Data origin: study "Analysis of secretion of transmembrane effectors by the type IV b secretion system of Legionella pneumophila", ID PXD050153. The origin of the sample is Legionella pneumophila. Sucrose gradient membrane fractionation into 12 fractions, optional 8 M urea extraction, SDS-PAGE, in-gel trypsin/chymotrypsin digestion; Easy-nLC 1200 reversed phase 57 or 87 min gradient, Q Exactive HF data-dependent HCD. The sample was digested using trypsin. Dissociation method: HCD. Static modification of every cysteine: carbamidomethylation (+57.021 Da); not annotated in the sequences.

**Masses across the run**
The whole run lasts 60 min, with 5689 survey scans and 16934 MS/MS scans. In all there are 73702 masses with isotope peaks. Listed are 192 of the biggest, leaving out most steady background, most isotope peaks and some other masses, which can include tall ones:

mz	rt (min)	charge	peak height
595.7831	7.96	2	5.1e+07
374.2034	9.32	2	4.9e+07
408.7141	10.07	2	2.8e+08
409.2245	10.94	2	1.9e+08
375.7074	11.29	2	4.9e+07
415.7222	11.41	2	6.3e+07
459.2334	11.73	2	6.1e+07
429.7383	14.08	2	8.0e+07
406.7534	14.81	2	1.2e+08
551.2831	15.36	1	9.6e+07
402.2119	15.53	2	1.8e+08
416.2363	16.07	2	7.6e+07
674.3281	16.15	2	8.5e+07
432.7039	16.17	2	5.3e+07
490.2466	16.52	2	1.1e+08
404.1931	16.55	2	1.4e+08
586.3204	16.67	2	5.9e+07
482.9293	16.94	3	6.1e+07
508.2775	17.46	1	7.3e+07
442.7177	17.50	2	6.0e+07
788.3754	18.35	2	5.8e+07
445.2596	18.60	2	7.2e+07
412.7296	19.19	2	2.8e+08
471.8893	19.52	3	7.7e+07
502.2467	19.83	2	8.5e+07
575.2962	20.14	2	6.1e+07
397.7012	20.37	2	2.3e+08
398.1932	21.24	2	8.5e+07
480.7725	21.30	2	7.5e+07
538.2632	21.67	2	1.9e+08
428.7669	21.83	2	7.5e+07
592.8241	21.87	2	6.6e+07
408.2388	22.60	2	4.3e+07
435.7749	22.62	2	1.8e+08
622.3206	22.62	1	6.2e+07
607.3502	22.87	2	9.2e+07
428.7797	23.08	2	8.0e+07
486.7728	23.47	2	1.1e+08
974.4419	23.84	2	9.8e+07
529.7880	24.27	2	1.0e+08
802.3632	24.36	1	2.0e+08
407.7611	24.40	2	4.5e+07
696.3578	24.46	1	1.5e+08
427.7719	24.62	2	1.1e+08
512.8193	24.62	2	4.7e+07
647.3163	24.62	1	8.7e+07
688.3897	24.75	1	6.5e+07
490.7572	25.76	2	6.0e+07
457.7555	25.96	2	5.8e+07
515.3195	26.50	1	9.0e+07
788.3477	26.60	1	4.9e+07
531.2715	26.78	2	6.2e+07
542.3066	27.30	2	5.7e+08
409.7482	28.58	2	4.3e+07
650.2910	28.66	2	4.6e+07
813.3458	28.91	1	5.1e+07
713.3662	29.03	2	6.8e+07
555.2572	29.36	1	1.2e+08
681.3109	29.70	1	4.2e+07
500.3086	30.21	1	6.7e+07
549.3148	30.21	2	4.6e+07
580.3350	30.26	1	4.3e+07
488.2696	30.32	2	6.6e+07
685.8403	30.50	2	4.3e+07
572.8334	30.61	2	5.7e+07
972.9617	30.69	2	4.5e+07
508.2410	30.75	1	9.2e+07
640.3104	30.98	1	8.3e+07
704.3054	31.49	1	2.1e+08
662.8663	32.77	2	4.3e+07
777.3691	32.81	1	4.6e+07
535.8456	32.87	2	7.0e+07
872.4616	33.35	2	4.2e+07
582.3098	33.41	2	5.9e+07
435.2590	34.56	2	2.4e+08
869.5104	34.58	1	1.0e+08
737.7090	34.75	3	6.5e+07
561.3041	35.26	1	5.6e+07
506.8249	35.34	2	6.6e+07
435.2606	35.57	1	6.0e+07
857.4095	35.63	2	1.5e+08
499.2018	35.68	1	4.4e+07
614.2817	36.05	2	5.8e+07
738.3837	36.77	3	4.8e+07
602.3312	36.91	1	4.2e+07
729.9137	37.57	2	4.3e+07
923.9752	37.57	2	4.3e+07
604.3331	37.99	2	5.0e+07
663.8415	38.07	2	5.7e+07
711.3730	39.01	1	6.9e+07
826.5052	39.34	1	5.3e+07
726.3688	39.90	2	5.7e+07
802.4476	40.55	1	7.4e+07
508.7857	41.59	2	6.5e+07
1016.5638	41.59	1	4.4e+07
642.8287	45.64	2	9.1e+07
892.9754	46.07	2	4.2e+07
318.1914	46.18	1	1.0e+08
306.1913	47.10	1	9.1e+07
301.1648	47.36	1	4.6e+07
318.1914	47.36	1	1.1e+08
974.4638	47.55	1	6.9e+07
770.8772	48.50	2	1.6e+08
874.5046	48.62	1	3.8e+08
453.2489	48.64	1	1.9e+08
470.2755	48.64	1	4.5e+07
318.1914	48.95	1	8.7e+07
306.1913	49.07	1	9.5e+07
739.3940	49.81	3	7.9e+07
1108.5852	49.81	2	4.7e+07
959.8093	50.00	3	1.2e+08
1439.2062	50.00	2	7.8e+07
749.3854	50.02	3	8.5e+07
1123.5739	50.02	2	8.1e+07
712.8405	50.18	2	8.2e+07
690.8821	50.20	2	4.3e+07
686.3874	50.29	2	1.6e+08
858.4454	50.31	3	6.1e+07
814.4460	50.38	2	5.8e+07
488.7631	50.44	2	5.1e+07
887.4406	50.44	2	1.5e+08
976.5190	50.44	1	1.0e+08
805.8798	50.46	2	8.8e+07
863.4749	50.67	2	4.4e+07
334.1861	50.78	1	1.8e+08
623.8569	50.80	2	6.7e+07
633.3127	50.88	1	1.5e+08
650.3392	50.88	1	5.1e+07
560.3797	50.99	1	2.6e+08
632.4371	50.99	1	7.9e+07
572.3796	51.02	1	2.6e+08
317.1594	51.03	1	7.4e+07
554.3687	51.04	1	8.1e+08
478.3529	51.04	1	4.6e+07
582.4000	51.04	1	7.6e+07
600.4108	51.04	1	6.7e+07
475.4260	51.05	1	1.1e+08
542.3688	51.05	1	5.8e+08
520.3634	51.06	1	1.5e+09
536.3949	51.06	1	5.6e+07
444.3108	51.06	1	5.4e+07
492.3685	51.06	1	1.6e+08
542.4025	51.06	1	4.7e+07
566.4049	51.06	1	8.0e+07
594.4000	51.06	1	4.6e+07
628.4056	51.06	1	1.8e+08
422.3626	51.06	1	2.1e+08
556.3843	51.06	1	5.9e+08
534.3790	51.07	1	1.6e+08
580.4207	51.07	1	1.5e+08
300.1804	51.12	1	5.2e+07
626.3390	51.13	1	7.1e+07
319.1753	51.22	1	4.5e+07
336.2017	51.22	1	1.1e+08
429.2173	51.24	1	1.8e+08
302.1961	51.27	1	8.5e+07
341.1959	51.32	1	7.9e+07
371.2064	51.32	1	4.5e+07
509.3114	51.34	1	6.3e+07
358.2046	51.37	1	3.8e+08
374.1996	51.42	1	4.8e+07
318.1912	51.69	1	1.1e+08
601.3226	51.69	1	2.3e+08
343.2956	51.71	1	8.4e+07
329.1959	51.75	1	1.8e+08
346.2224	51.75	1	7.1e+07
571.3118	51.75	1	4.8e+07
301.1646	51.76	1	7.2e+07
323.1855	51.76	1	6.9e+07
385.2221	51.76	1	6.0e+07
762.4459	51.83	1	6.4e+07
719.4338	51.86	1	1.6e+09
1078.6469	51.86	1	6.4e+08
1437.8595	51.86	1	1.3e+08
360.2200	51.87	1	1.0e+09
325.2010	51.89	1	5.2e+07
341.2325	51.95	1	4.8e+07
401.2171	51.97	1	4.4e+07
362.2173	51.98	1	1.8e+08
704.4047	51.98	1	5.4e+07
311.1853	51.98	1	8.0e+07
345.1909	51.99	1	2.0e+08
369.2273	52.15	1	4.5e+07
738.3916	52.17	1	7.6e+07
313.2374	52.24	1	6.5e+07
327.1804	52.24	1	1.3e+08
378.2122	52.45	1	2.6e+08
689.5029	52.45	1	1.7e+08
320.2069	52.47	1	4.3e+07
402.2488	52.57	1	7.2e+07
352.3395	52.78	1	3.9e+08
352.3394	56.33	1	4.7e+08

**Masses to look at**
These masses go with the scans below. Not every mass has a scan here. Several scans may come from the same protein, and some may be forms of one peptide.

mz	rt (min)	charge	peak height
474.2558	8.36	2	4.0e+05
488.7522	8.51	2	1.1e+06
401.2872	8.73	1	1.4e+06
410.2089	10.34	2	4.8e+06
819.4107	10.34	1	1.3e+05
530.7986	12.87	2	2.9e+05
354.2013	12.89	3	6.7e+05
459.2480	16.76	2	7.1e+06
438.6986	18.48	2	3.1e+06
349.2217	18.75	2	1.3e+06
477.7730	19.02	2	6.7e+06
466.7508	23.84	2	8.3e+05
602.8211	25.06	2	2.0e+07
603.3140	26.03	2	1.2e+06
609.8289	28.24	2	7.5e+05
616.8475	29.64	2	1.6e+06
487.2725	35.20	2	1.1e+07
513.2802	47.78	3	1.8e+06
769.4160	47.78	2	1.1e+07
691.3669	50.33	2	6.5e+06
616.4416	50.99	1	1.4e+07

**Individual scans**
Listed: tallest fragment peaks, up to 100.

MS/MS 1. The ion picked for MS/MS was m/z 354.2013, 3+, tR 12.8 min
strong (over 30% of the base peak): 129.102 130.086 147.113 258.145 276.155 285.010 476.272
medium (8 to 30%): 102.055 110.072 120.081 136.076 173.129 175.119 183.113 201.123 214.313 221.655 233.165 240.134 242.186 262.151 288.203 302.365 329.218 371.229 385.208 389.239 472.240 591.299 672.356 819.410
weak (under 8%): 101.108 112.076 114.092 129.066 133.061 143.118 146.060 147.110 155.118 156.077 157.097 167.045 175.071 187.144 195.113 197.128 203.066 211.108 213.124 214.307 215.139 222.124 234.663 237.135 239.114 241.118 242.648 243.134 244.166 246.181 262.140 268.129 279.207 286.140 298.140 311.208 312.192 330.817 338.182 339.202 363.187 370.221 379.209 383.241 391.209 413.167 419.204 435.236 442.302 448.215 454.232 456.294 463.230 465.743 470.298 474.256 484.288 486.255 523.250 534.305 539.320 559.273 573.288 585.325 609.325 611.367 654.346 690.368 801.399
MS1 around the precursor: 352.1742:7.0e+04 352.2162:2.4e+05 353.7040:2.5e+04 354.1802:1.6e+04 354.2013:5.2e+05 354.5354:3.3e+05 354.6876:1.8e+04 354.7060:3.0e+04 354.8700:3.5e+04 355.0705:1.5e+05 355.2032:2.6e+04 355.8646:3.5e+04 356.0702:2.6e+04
What each peak is:
- 147.113: y1
- 276.155: y2
- 389.239: y3
- 476.272: y4
- 591.299: y5
- 690.368: y6
- 819.410: y7
- 474.256: y8++
- 242.186: b2
- 371.229: b3
- 470.298: b4
- 585.325: b5
- 672.356: b6
- 129.102: y1-H2O
- 130.086: y1-NH3
- 258.145: y2-H2O
- 573.288: y5-H2O
- 801.399: y7-H2O
- 465.743: y8-NH3++
- 654.346: b6-H2O
- 442.302: a4
- 472.240: internal KEVD
- 101.108: imm(K)
- 102.055: imm(E)
Top candidate: LKEVDSIEK, probability 99%

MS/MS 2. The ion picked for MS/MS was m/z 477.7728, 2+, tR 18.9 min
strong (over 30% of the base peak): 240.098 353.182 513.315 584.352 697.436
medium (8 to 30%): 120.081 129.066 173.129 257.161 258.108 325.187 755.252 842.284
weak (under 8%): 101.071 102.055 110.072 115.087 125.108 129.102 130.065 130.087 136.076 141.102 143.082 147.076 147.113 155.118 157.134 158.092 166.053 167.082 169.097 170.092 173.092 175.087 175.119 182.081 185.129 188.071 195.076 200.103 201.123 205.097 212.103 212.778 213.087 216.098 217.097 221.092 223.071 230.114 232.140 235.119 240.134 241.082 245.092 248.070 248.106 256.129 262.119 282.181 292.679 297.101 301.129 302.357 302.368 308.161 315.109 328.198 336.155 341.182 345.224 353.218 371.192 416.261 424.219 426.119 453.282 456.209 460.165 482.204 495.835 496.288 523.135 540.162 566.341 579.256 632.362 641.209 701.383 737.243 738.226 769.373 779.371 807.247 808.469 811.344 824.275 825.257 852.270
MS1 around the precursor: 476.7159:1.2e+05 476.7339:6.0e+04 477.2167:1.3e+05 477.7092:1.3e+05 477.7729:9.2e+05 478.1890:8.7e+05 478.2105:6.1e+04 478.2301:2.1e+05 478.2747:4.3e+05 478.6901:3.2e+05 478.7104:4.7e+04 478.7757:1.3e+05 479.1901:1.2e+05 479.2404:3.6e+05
What each peak is:
- 175.119: y1
- 232.140: y2
- 345.224: y3
- 416.261: y4
- 513.315: y5
- 257.161: y5++
- 584.352: y6
- 292.679: y6++
- 697.436: y7
- 258.108: b2
- 371.192: b3
- 158.092: y1-NH3
- 328.198: y3-NH3
- 496.288: y5-NH3
- 808.469: y8-NH3
- 240.098: b2-H2O
- 241.082: b2-NH3
- 353.182: b3-H2O
- 424.219: b4-H2O
- 102.055: a1
- 230.114: a2
- 141.102: internal AP-CO
- 157.134: internal IA-CO
- 169.097: internal AP
- 185.129: internal IA
- 240.134: internal APA
- 282.181: internal IAP
- 353.218: internal IAPA
- 101.071: imm(Q)
Top candidate: EQIAPAIGR, probability 99%

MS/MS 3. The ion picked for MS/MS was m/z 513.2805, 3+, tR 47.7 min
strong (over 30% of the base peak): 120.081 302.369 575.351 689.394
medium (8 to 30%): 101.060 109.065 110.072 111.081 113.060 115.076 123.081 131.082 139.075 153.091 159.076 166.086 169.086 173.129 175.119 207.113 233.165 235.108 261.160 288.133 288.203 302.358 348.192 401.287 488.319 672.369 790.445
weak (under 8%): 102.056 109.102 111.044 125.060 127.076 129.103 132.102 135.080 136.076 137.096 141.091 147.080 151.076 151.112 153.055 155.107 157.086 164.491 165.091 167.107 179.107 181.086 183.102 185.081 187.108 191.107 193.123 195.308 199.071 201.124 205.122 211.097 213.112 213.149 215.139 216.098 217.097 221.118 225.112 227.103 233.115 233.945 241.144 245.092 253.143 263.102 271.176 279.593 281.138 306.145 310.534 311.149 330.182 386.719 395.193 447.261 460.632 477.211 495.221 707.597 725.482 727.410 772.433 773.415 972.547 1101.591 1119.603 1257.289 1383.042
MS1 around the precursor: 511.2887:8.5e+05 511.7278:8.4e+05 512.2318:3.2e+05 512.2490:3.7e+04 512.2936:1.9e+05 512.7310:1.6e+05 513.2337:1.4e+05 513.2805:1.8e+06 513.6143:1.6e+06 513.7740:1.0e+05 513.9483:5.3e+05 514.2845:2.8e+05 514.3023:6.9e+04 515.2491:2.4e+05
What each peak is:
- 175.119: y1
- 288.203: y2
- 401.287: y3
- 488.319: y4
- 575.351: y5
- 689.394: y6
- 790.445: y7
- 1119.603: y10
- 159.076: b2
- 306.145: b3
- 271.176: y2-NH3
- 672.369: y6-NH3
- 772.433: y7-H2O
- 773.415: y7-NH3
- 386.719: y7-H2O++
- 972.547: y9-H2O
- 1101.591: y10-H2O
- 288.133: b3-H2O
- 131.082: a2
- 330.182: internal SFI-H2O
- 348.192: internal SFI
- 102.056: imm(E)
- 120.081: imm(F)
Top candidate: ASFIESLTNSSLLR, probability 99%

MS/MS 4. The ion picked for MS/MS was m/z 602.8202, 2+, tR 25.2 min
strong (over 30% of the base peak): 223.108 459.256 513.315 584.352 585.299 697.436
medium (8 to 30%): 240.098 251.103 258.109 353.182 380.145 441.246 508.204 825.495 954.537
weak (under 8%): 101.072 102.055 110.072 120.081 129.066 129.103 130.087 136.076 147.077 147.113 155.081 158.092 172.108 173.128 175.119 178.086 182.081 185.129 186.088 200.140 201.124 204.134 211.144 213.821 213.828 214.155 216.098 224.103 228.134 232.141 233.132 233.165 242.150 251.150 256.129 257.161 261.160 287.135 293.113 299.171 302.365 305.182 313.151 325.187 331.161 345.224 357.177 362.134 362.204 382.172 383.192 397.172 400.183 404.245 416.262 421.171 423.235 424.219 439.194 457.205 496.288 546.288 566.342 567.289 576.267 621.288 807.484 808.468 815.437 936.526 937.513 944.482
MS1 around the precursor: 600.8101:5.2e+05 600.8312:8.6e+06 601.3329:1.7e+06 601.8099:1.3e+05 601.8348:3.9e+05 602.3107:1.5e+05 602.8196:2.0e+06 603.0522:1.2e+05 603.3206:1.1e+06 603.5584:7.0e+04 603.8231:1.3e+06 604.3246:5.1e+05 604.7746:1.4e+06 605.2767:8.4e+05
Relative to scan 2, this peptide measures about 250.09 Da heavier. Recurring here: scan 2's y1, y2, y3, y4, y5, y5++, y6 and y7. Moved by the same mass: scan 2's b2 to 508.204 (b4 here), b3 to 621.288 (b5 here).
What each peak is:
- 175.119: y1
- 232.141: y2
- 345.224: y3
- 416.262: y4
- 513.315: y5
- 257.161: y5++
- 584.352: y6
- 697.436: y7
- 825.495: y8
- 954.537: y9
- 251.103: b2
- 380.145: b3
- 508.204: b4
- 621.288: b5
- 158.092: y1-NH3
- 496.288: y5-NH3
- 808.468: y8-NH3
- 936.526: y9-H2O
- 937.513: y9-NH3
- 362.134: b3-H2O
- 223.108: a2
- 185.129: internal IA
- 214.155: internal QI-CO
- 240.098: internal EQ-H2O
- 242.150: internal QI
- 258.109: internal EQ
- 293.113: internal YE
- 421.171: internal YEQ
- 101.072: imm(Q)
- 102.055: imm(E)
- 136.076: imm(Y)
Top candidate: SYEQIAPAIGR, probability 99%

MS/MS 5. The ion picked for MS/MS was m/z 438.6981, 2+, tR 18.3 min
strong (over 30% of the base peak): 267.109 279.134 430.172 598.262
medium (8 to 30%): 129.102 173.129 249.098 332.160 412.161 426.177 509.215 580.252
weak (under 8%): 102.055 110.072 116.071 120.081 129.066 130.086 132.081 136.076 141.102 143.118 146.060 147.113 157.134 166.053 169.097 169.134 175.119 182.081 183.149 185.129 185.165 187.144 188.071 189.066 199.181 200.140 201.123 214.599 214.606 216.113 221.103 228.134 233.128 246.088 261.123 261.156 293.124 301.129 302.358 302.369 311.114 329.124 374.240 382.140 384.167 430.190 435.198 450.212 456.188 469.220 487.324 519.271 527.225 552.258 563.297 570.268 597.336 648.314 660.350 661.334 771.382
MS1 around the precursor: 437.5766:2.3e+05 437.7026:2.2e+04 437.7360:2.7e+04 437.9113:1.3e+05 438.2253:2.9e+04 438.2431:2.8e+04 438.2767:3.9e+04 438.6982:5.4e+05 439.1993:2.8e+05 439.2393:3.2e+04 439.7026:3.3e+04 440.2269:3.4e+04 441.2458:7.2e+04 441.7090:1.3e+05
What each peak is:
- 182.081: y1
- 279.134: y2
- 267.109: b2
- 430.172: b3
- 527.225: b4
- 598.262: b5
- 261.123: y2-H2O
- 332.160: y3-H2O
- 249.098: b2-H2O
- 412.161: b3-H2O
- 509.215: b4-H2O
- 580.252: b5-H2O
- 102.055: a1
- 570.268: a5
- 430.190: parent-NH3++
- 141.102: internal PA-CO
- 169.097: internal PA
- 301.129: internal HY
- 469.220: internal HYPA
- 110.072: imm(H)
- 136.076: imm(Y)
Top candidate: EHYPAPY, probability 98%

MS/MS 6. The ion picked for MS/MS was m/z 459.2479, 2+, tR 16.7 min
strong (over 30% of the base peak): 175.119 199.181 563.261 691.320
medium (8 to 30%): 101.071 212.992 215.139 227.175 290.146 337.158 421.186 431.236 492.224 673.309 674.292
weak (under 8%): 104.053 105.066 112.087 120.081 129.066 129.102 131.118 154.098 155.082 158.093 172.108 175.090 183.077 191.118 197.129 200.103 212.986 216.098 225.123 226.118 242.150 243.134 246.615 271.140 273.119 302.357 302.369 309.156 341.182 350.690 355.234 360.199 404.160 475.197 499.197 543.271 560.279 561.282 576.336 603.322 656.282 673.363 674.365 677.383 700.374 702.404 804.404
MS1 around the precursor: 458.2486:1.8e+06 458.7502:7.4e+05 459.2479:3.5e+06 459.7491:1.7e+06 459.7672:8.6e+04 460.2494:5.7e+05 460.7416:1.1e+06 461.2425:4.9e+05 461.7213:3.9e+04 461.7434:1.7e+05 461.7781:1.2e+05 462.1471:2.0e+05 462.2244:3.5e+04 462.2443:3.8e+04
What each peak is:
- 175.119: y1
- 290.146: y2
- 421.186: y3
- 492.224: y4
- 246.615: y4++
- 563.261: y5
- 691.320: y6
- 804.404: y7
- 227.175: b2
- 355.234: b3
- 158.093: y1-NH3
- 273.119: y2-NH3
- 404.160: y3-NH3
- 475.197: y4-NH3
- 673.309: y6-H2O
- 674.292: y6-NH3
- 337.158: y6-H2O++
- 199.181: a2
- 172.108: internal QA-CO
- 200.103: internal QA
- 242.150: internal IQ
- 271.140: internal QAA
- 101.071: imm(Q)
- 104.053: imm(M)
- 112.087: imm(R-NH3)
Top candidate: LIQAAMDR, probability 99%

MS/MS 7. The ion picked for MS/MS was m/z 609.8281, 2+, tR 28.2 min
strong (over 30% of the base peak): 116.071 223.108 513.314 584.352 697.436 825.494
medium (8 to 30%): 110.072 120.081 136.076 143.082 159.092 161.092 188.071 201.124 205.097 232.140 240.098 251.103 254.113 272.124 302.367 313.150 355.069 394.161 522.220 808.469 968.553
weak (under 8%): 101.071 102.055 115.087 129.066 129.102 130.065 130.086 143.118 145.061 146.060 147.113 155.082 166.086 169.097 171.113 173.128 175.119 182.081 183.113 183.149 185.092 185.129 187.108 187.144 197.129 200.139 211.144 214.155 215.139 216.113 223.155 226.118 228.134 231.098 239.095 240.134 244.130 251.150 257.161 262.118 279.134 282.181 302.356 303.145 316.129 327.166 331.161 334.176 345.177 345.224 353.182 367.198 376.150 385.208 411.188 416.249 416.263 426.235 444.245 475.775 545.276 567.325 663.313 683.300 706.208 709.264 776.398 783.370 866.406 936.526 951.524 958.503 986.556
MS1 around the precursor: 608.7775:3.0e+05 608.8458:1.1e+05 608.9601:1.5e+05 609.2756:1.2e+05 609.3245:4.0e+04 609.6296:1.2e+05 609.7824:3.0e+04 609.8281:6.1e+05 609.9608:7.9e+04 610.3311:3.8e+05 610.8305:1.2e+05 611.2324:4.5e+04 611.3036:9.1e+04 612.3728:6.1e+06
Relative to scan 4, the neutral mass is about 14.02 Da heavier. Shared peaks include scan 4's y2, y3, y4, y5, y5++, y6, y7 and y8. Moved by the same mass: that scan's b3 to 394.161, b4 to 522.220, y9 to 968.553.
What each peak is:
- 175.119: y1
- 232.140: y2
- 345.224: y3
- 416.263: y4
- 513.314: y5
- 257.161: y5++
- 584.352: y6
- 697.436: y7
- 825.494: y8
- 968.553: y9
- 251.103: b2
- 394.161: b3
- 522.220: b4
- 567.325: y6-NH3
- 808.469: y8-NH3
- 951.524: y9-NH3
- 475.775: y9-H2O++
- 376.150: b3-H2O
- 223.108: a2
- 143.118: internal IG-CO
- 169.097: internal AP
- 171.113: internal IG
- 185.129: internal IA
- 240.134: internal APA
- 244.130: internal E(me)Q-CO
- 254.113: internal E(me)Q-H2O
- 272.124: internal E(me)Q
- 282.181: internal IAP
- 367.198: internal E(me)QI-H2O
- 385.208: internal E(me)QI
- 101.071: imm(Q)
- 136.076: imm(Y)
Top candidate: SYE(me)QIAPAIGR, probability 90%

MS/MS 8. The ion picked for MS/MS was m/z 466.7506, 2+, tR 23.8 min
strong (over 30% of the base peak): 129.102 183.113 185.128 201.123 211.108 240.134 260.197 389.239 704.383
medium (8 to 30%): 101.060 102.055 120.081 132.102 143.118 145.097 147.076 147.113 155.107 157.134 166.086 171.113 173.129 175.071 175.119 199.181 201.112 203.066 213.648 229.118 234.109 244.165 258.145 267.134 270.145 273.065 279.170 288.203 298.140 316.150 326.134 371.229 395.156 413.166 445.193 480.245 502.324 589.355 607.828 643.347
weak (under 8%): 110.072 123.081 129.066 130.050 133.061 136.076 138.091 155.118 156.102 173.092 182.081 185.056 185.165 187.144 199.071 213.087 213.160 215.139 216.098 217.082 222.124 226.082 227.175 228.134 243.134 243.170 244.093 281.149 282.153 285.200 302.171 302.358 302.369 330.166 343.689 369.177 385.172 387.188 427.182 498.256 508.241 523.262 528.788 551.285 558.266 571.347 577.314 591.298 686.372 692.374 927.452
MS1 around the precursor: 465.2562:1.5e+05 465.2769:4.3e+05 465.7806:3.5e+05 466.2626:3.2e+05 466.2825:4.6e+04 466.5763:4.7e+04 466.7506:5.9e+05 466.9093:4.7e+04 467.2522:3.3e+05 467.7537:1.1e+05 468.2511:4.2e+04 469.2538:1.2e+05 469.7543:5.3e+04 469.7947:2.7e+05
What each peak is:
- 132.102: y1
- 260.197: y2
- 389.239: y3
- 502.324: y4
- 589.355: y5
- 704.383: y6
- 229.118: b2
- 243.170: y2-NH3
- 371.229: y3-H2O
- 571.347: y5-H2O
- 686.372: y6-H2O
- 343.689: y6-H2O++
- 211.108: b2-H2O
- 326.134: b3-H2O
- 413.166: b4-H2O
- 102.055: a1
- 201.123: a2
- 316.150: a3
- 330.166: internal SIE
- 445.193: internal DSIE
Top candidate: EVDSIEKL, probability 99%

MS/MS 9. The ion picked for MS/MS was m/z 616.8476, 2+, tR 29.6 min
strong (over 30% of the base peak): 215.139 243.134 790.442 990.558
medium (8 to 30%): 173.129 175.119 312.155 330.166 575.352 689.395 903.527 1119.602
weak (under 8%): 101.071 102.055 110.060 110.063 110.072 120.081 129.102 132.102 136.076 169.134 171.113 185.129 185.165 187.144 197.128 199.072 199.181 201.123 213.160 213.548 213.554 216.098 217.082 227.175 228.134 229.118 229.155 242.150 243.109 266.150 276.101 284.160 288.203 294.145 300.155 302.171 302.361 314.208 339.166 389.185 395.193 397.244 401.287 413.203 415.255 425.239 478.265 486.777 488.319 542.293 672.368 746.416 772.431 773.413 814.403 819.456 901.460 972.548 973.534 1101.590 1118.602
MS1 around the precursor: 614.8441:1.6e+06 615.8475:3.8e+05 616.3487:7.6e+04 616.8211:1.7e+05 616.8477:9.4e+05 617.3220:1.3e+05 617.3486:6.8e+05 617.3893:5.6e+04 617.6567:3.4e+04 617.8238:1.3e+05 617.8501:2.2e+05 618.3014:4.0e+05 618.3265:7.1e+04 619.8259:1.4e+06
Relative to scan 3, the neutral mass is about 305.14 Da lighter. The peaks in common include scan 3's y1, y2, y3, y4, y5, y6, y7 and y10.
What each peak is:
- 175.119: y1
- 288.203: y2
- 401.287: y3
- 488.319: y4
- 575.352: y5
- 689.395: y6
- 790.442: y7
- 903.527: y8
- 990.558: y9
- 1119.602: y10
- 243.134: b2
- 330.166: b3
- 672.368: y6-NH3
- 772.431: y7-H2O
- 773.413: y7-NH3
- 972.548: y9-H2O
- 973.534: y9-NH3
- 486.777: y9-H2O++
- 1101.590: y10-H2O
- 312.155: b3-H2O
- 425.239: b4-H2O
- 215.139: a2
- 302.171: a3
- 173.129: internal SL-CO
- 199.072: internal ES-H2O
- 199.181: internal LL-CO
- 201.123: internal SL
- 216.098: internal TN
- 217.082: internal ES
- 227.175: internal LL
- 314.208: internal SLL
- 102.055: imm(E)
Top candidate: IESLTNSSLLR, probability 99%

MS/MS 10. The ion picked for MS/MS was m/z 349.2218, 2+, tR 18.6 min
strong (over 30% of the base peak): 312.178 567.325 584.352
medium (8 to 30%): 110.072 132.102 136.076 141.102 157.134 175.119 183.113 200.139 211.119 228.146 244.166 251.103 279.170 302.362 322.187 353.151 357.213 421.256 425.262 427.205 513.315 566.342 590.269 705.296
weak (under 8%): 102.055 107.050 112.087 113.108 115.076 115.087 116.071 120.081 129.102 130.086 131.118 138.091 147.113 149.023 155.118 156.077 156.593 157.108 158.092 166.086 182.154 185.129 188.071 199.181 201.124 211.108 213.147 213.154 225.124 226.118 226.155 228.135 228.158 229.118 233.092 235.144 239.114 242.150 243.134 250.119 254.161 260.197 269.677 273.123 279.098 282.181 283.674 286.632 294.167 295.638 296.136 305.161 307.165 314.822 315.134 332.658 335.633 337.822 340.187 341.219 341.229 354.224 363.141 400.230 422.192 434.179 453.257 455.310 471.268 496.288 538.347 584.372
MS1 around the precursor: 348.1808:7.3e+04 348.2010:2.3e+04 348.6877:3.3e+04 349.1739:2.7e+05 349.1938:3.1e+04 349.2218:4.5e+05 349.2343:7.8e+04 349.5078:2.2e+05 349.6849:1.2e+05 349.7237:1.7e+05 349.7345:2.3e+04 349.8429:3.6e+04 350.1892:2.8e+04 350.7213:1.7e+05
Compared with scan 2, this peptide measures about 257.10 Da lighter. The peaks in common include scan 2's y1, y5 and y6.
What each peak is:
- 175.119: y1
- 513.315: y5
- 584.352: y6
- 185.129: b2
- 282.181: b3
- 157.108: y1-H2O
- 158.092: y1-NH3
- 496.288: y5-NH3
- 567.325: y6-NH3
- 157.134: a2
- 242.150: internal AIG
- 112.087: imm(R-NH3)
Top candidate: IAPAIGR, probability 80%

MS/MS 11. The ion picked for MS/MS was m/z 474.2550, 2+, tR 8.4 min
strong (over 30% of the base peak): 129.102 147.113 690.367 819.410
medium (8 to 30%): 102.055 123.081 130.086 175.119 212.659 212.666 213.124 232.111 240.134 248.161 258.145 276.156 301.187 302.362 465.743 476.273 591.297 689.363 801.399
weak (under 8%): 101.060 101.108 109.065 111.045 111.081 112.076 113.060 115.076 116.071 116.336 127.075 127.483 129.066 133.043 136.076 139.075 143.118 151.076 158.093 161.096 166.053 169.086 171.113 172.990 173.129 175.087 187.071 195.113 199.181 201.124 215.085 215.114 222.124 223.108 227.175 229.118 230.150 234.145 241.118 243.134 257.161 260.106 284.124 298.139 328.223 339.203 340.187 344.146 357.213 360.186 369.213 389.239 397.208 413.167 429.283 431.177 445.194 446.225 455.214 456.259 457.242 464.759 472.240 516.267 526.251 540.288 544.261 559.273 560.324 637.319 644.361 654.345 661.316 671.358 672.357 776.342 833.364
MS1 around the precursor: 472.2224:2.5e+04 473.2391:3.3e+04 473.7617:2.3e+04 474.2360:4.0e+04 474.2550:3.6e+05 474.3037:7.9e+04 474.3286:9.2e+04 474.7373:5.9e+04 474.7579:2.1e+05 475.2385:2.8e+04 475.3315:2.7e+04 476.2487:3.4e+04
Relative to scan 1, this peptide measures about 113.09 Da lighter. The peaks in common include scan 1's y1, y2, y3, y4, y5, y6 and y7. Shifted by that mass: scan 1's b3 to 258.145 (b2 here), b4 to 357.213 (b3 here), b5 to 472.240 (b4 here), b6 to 559.273 (b5 here).
What each peak is:
- 147.113: y1
- 276.156: y2
- 389.239: y3
- 476.273: y4
- 591.297: y5
- 690.367: y6
- 819.410: y7
- 258.145: b2
- 357.213: b3
- 472.240: b4
- 559.273: b5
- 672.357: b6
- 801.399: b7
- 129.102: y1-H2O
- 130.086: y1-NH3
- 240.134: b2-H2O
- 241.118: b2-NH3
- 339.203: b3-H2O
- 340.187: b3-NH3
- 455.214: b4-NH3
- 654.345: b6-H2O
- 101.108: a1
- 230.150: a2
- 644.361: a6
- 465.743: parent-NH3++
- 173.129: internal SI-CO
- 201.124: internal SI
- 229.118: internal EV
- 243.134: internal IE
- 344.146: internal EVD
- 431.177: internal EVDS
- 445.194: internal DSIE
- 102.055: imm(E)
Top candidate: KEVDSIEK, probability 99%

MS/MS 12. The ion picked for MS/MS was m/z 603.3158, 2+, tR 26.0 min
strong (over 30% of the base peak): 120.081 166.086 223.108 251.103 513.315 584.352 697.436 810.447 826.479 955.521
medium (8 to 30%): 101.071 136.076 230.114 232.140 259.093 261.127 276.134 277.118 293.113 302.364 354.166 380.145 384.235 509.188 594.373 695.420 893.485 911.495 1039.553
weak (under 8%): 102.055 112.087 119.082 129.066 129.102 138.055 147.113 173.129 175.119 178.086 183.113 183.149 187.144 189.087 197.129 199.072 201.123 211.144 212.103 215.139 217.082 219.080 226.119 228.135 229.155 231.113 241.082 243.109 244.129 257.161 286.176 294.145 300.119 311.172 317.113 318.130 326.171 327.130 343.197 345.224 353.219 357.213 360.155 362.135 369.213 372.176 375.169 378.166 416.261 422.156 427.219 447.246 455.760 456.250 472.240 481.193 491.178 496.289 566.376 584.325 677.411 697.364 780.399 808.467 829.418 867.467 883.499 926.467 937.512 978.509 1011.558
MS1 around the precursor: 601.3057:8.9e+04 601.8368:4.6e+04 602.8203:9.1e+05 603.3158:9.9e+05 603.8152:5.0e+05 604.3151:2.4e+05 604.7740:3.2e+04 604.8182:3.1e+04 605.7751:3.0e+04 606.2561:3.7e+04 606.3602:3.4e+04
Relative to scan 4, this peptide measures about 0.99 Da heavier. The peaks in common include that scan's y1, y2, y3, y4, y5, y5++, y6 and y7. Moved by the same mass: scan 4's b4 to 509.188, y8 to 826.479, y9 to 955.521.
What each peak is:
- 175.119: y1
- 232.140: y2
- 345.224: y3
- 416.261: y4
- 513.315: y5
- 257.161: y5++
- 584.352: y6
- 697.436: y7
- 826.479: y8
- 955.521: y9
- 251.103: b2
- 380.145: b3
- 509.188: b4
- 496.289: y5-NH3
- 937.512: y9-H2O
- 362.135: b3-H2O
- 491.178: b4-H2O
- 223.108: a2
- 481.193: a4
- 241.082: internal EQ(deam)-H2O
- 259.093: internal EQ(deam)
- 293.113: internal YE
- 353.219: internal IAPA
- 354.166: internal EQ(deam)I-H2O
- 372.176: internal EQ(deam)I
- 422.156: internal YEQ(deam)
- 102.055: imm(E)
- 112.087: imm(R-NH3)
- 136.076: imm(Y)
Top candidate: SYEQ(deam)IAPAIGR, probability 90%

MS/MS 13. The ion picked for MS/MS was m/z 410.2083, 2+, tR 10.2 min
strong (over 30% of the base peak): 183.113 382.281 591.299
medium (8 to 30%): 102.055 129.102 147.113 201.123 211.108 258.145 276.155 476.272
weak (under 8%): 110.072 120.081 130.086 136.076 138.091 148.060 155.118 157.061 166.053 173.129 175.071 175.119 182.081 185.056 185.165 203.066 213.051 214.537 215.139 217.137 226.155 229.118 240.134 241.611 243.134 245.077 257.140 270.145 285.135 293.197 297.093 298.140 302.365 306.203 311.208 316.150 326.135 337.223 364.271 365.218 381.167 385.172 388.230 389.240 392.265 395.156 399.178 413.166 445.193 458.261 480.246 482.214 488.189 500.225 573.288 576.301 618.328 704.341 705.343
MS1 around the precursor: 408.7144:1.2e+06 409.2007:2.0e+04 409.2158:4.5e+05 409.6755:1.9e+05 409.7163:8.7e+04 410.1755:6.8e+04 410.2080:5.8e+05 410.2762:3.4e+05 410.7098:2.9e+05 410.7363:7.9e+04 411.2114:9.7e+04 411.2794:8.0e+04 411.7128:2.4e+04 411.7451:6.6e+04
Against scan 8, this peptide measures about 113.08 Da lighter. The peaks in common include scan 8's b2. Moved by the same mass: that scan's y2 to 147.113 (y1 here), y3 to 276.155 (y2 here), y4 to 389.240 (y3 here), y5 to 476.272 (y4 here), y6 to 591.299 (y5 here).
What each peak is:
- 147.113: y1
- 276.155: y2
- 389.240: y3
- 476.272: y4
- 591.299: y5
- 229.118: b2
- 129.102: y1-H2O
- 130.086: y1-NH3
- 258.145: y2-H2O
- 458.261: y4-H2O
- 573.288: y5-H2O
- 211.108: b2-H2O
- 326.135: b3-H2O
- 413.166: b4-H2O
- 102.055: a1
- 201.123: a2
- 316.150: a3
- 445.193: internal DSIE
Top candidate: EVDSIEK, probability 95%

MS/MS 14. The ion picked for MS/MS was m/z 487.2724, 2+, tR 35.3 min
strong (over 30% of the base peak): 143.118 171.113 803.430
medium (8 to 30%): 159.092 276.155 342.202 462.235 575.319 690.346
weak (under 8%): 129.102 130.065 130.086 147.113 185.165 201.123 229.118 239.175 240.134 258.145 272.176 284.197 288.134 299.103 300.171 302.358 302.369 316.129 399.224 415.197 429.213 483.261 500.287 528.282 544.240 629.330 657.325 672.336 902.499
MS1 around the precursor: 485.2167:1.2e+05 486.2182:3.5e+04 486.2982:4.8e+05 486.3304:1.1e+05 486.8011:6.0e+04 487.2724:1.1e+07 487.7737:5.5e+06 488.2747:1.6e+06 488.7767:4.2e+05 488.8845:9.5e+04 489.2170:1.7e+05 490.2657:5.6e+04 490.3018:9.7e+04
What each peak is:
- 147.113: y1
- 276.155: y2
- 462.235: y3
- 575.319: y4
- 690.346: y5
- 803.430: y6
- 902.499: y7
- 171.113: b2
- 284.197: b3
- 399.224: b4
- 129.102: y1-H2O
- 130.086: y1-NH3
- 258.145: y2-H2O
- 672.336: y5-H2O
- 143.118: a2
- 201.123: internal ID-CO
- 229.118: internal ID
- 272.176: internal LW-CO
- 288.134: internal WE-CO
- 300.171: internal LW
- 316.129: internal WE
- 342.202: internal IDL
- 415.197: internal DLW
- 429.213: internal LWE
- 528.282: internal IDLW
- 544.240: internal DLWE
- 159.092: imm(W)
Top candidate: AVIDLWEK, probability 99%

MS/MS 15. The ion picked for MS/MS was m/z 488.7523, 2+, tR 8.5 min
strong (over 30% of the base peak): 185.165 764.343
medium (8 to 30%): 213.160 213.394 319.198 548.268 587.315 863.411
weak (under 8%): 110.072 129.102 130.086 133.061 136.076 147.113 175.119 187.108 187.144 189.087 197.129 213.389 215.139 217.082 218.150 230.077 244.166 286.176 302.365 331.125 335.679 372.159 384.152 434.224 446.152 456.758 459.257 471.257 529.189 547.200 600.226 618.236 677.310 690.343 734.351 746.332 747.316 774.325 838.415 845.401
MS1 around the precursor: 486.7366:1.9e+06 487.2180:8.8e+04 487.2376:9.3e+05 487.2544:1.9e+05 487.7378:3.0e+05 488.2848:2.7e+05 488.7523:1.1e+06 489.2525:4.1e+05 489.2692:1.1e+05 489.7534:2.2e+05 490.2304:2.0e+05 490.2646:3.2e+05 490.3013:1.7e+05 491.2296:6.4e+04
What each peak is:
- 147.113: y1
- 218.150: y2
- 319.198: y3
- 434.224: y4
- 548.268: y5
- 677.310: y6
- 764.343: y7
- 863.411: y8
- 213.160: b2
- 129.102: y1-H2O
- 130.086: y1-NH3
- 746.332: y7-H2O
- 747.316: y7-NH3
- 845.401: y8-H2O
- 185.165: a2
- 187.108: internal VS
- 189.087: internal SQ(deam)-CO
- 217.082: internal SQ(deam)
- 230.077: internal ND
- 331.125: internal SQ(deam)N
- 446.152: internal SQ(deam)ND
Top candidate: LVSQ(deam)NDTAK, probability 98%

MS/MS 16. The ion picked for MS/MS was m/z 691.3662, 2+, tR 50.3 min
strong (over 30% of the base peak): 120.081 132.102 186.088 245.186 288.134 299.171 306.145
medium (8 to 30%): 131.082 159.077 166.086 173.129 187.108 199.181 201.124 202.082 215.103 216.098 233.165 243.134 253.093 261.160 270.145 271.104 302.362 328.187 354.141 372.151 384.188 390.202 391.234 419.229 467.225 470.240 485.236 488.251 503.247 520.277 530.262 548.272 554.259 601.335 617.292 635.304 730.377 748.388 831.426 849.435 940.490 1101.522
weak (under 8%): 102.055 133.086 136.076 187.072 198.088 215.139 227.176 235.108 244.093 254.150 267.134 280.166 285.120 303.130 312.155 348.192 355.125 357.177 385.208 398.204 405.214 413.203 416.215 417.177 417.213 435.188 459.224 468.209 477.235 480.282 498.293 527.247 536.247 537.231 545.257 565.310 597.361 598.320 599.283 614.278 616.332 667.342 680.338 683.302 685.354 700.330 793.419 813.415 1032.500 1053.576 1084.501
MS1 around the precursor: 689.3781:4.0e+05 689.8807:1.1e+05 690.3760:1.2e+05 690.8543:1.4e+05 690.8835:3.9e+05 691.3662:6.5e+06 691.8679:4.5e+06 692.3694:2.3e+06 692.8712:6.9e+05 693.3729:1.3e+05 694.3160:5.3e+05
Against scan 3, this peptide measures about 156.10 Da lighter. Shared peaks include scan 3's b2 and b3. Shifted by that mass: that scan's y2 to 132.102 (y1 here), y3 to 245.186 (y2 here).
What each peak is:
- 132.102: y1
- 245.186: y2
- 159.077: b2
- 306.145: b3
- 419.229: b4
- 548.272: b5
- 635.304: b6
- 748.388: b7
- 849.435: b8
- 227.176: y2-H2O
- 616.332: y6-H2O
- 288.134: b3-H2O
- 530.262: b5-H2O
- 617.292: b6-H2O
- 730.377: b7-H2O
- 831.426: b8-H2O
- 1032.500: b10-H2O
- 131.082: a2
- 391.234: a4
- 520.277: a5
- 285.120: internal TNS-H2O
- 303.130: internal TNS
- 348.192: internal SFI
- 390.202: internal FIE
- 416.215: internal SLTN
- 477.235: internal SFIE
- 102.055: imm(E)
- 120.081: imm(F)
Top candidate: ASFIESLTNSSLL, probability 99%

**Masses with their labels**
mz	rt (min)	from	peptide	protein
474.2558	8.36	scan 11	KEVDSIEK	enoyl-CoA hydratase (A0AAN5PHH2)
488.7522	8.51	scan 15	LVSQ(deam)NDTAK	enoyl-CoA hydratase (A0AAN5PHH2)
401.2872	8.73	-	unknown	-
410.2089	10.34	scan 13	EVDSIEK	enoyl-CoA hydratase (A0AAN5PHH2)
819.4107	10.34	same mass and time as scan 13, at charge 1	EVDSIEK	enoyl-CoA hydratase (A0AAN5PHH2)
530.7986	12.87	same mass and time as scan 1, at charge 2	LKEVDSIEK	enoyl-CoA hydratase (A0AAN5PHH2)
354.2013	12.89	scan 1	LKEVDSIEK	enoyl-CoA hydratase (A0AAN5PHH2)
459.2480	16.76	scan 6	LIQAAMDR	enoyl-CoA hydratase (A0AAN5PHH2)
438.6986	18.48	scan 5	EHYPAPY	enoyl-CoA hydratase (A0AAN5PHH2)
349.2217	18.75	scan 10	IAPAIGR (uncertain)	enoyl-CoA hydratase (A0AAN5PHH2), if the peptide is right
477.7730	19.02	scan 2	EQIAPAIGR	enoyl-CoA hydratase (A0AAN5PHH2)
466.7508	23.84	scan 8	EVDSIEKL	enoyl-CoA hydratase (A0AAN5PHH2)
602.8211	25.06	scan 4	SYEQIAPAIGR	enoyl-CoA hydratase (A0AAN5PHH2)
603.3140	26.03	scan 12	SYEQ(deam)IAPAIGR	enoyl-CoA hydratase (A0AAN5PHH2)
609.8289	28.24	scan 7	SYE(me)QIAPAIGR	enoyl-CoA hydratase (A0AAN5PHH2)
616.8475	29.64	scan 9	IESLTNSSLLR	enoyl-CoA hydratase (A0AAN5PHH2)
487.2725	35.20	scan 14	AVIDLWEK	enoyl-CoA hydratase (A0AAN5PHH2)
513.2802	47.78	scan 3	ASFIESLTNSSLLR	enoyl-CoA hydratase (A0AAN5PHH2)
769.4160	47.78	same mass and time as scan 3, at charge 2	ASFIESLTNSSLLR	enoyl-CoA hydratase (A0AAN5PHH2)
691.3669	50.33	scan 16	ASFIESLTNSSLL	enoyl-CoA hydratase (A0AAN5PHH2)
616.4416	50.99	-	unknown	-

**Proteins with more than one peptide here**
- Scans 1, 2, 3, 4, 5, 6, 7, 8, 9, 11, 12, 13, 14, 15 and 16: 13 peptides of enoyl-CoA hydratase (JBJ86_02880, A0AAN5PHH2). These scans cover residues 212-225, 243-257, 267-284, 339-349 and 363-370 of its 672 residues. Scan 10 may belong here too.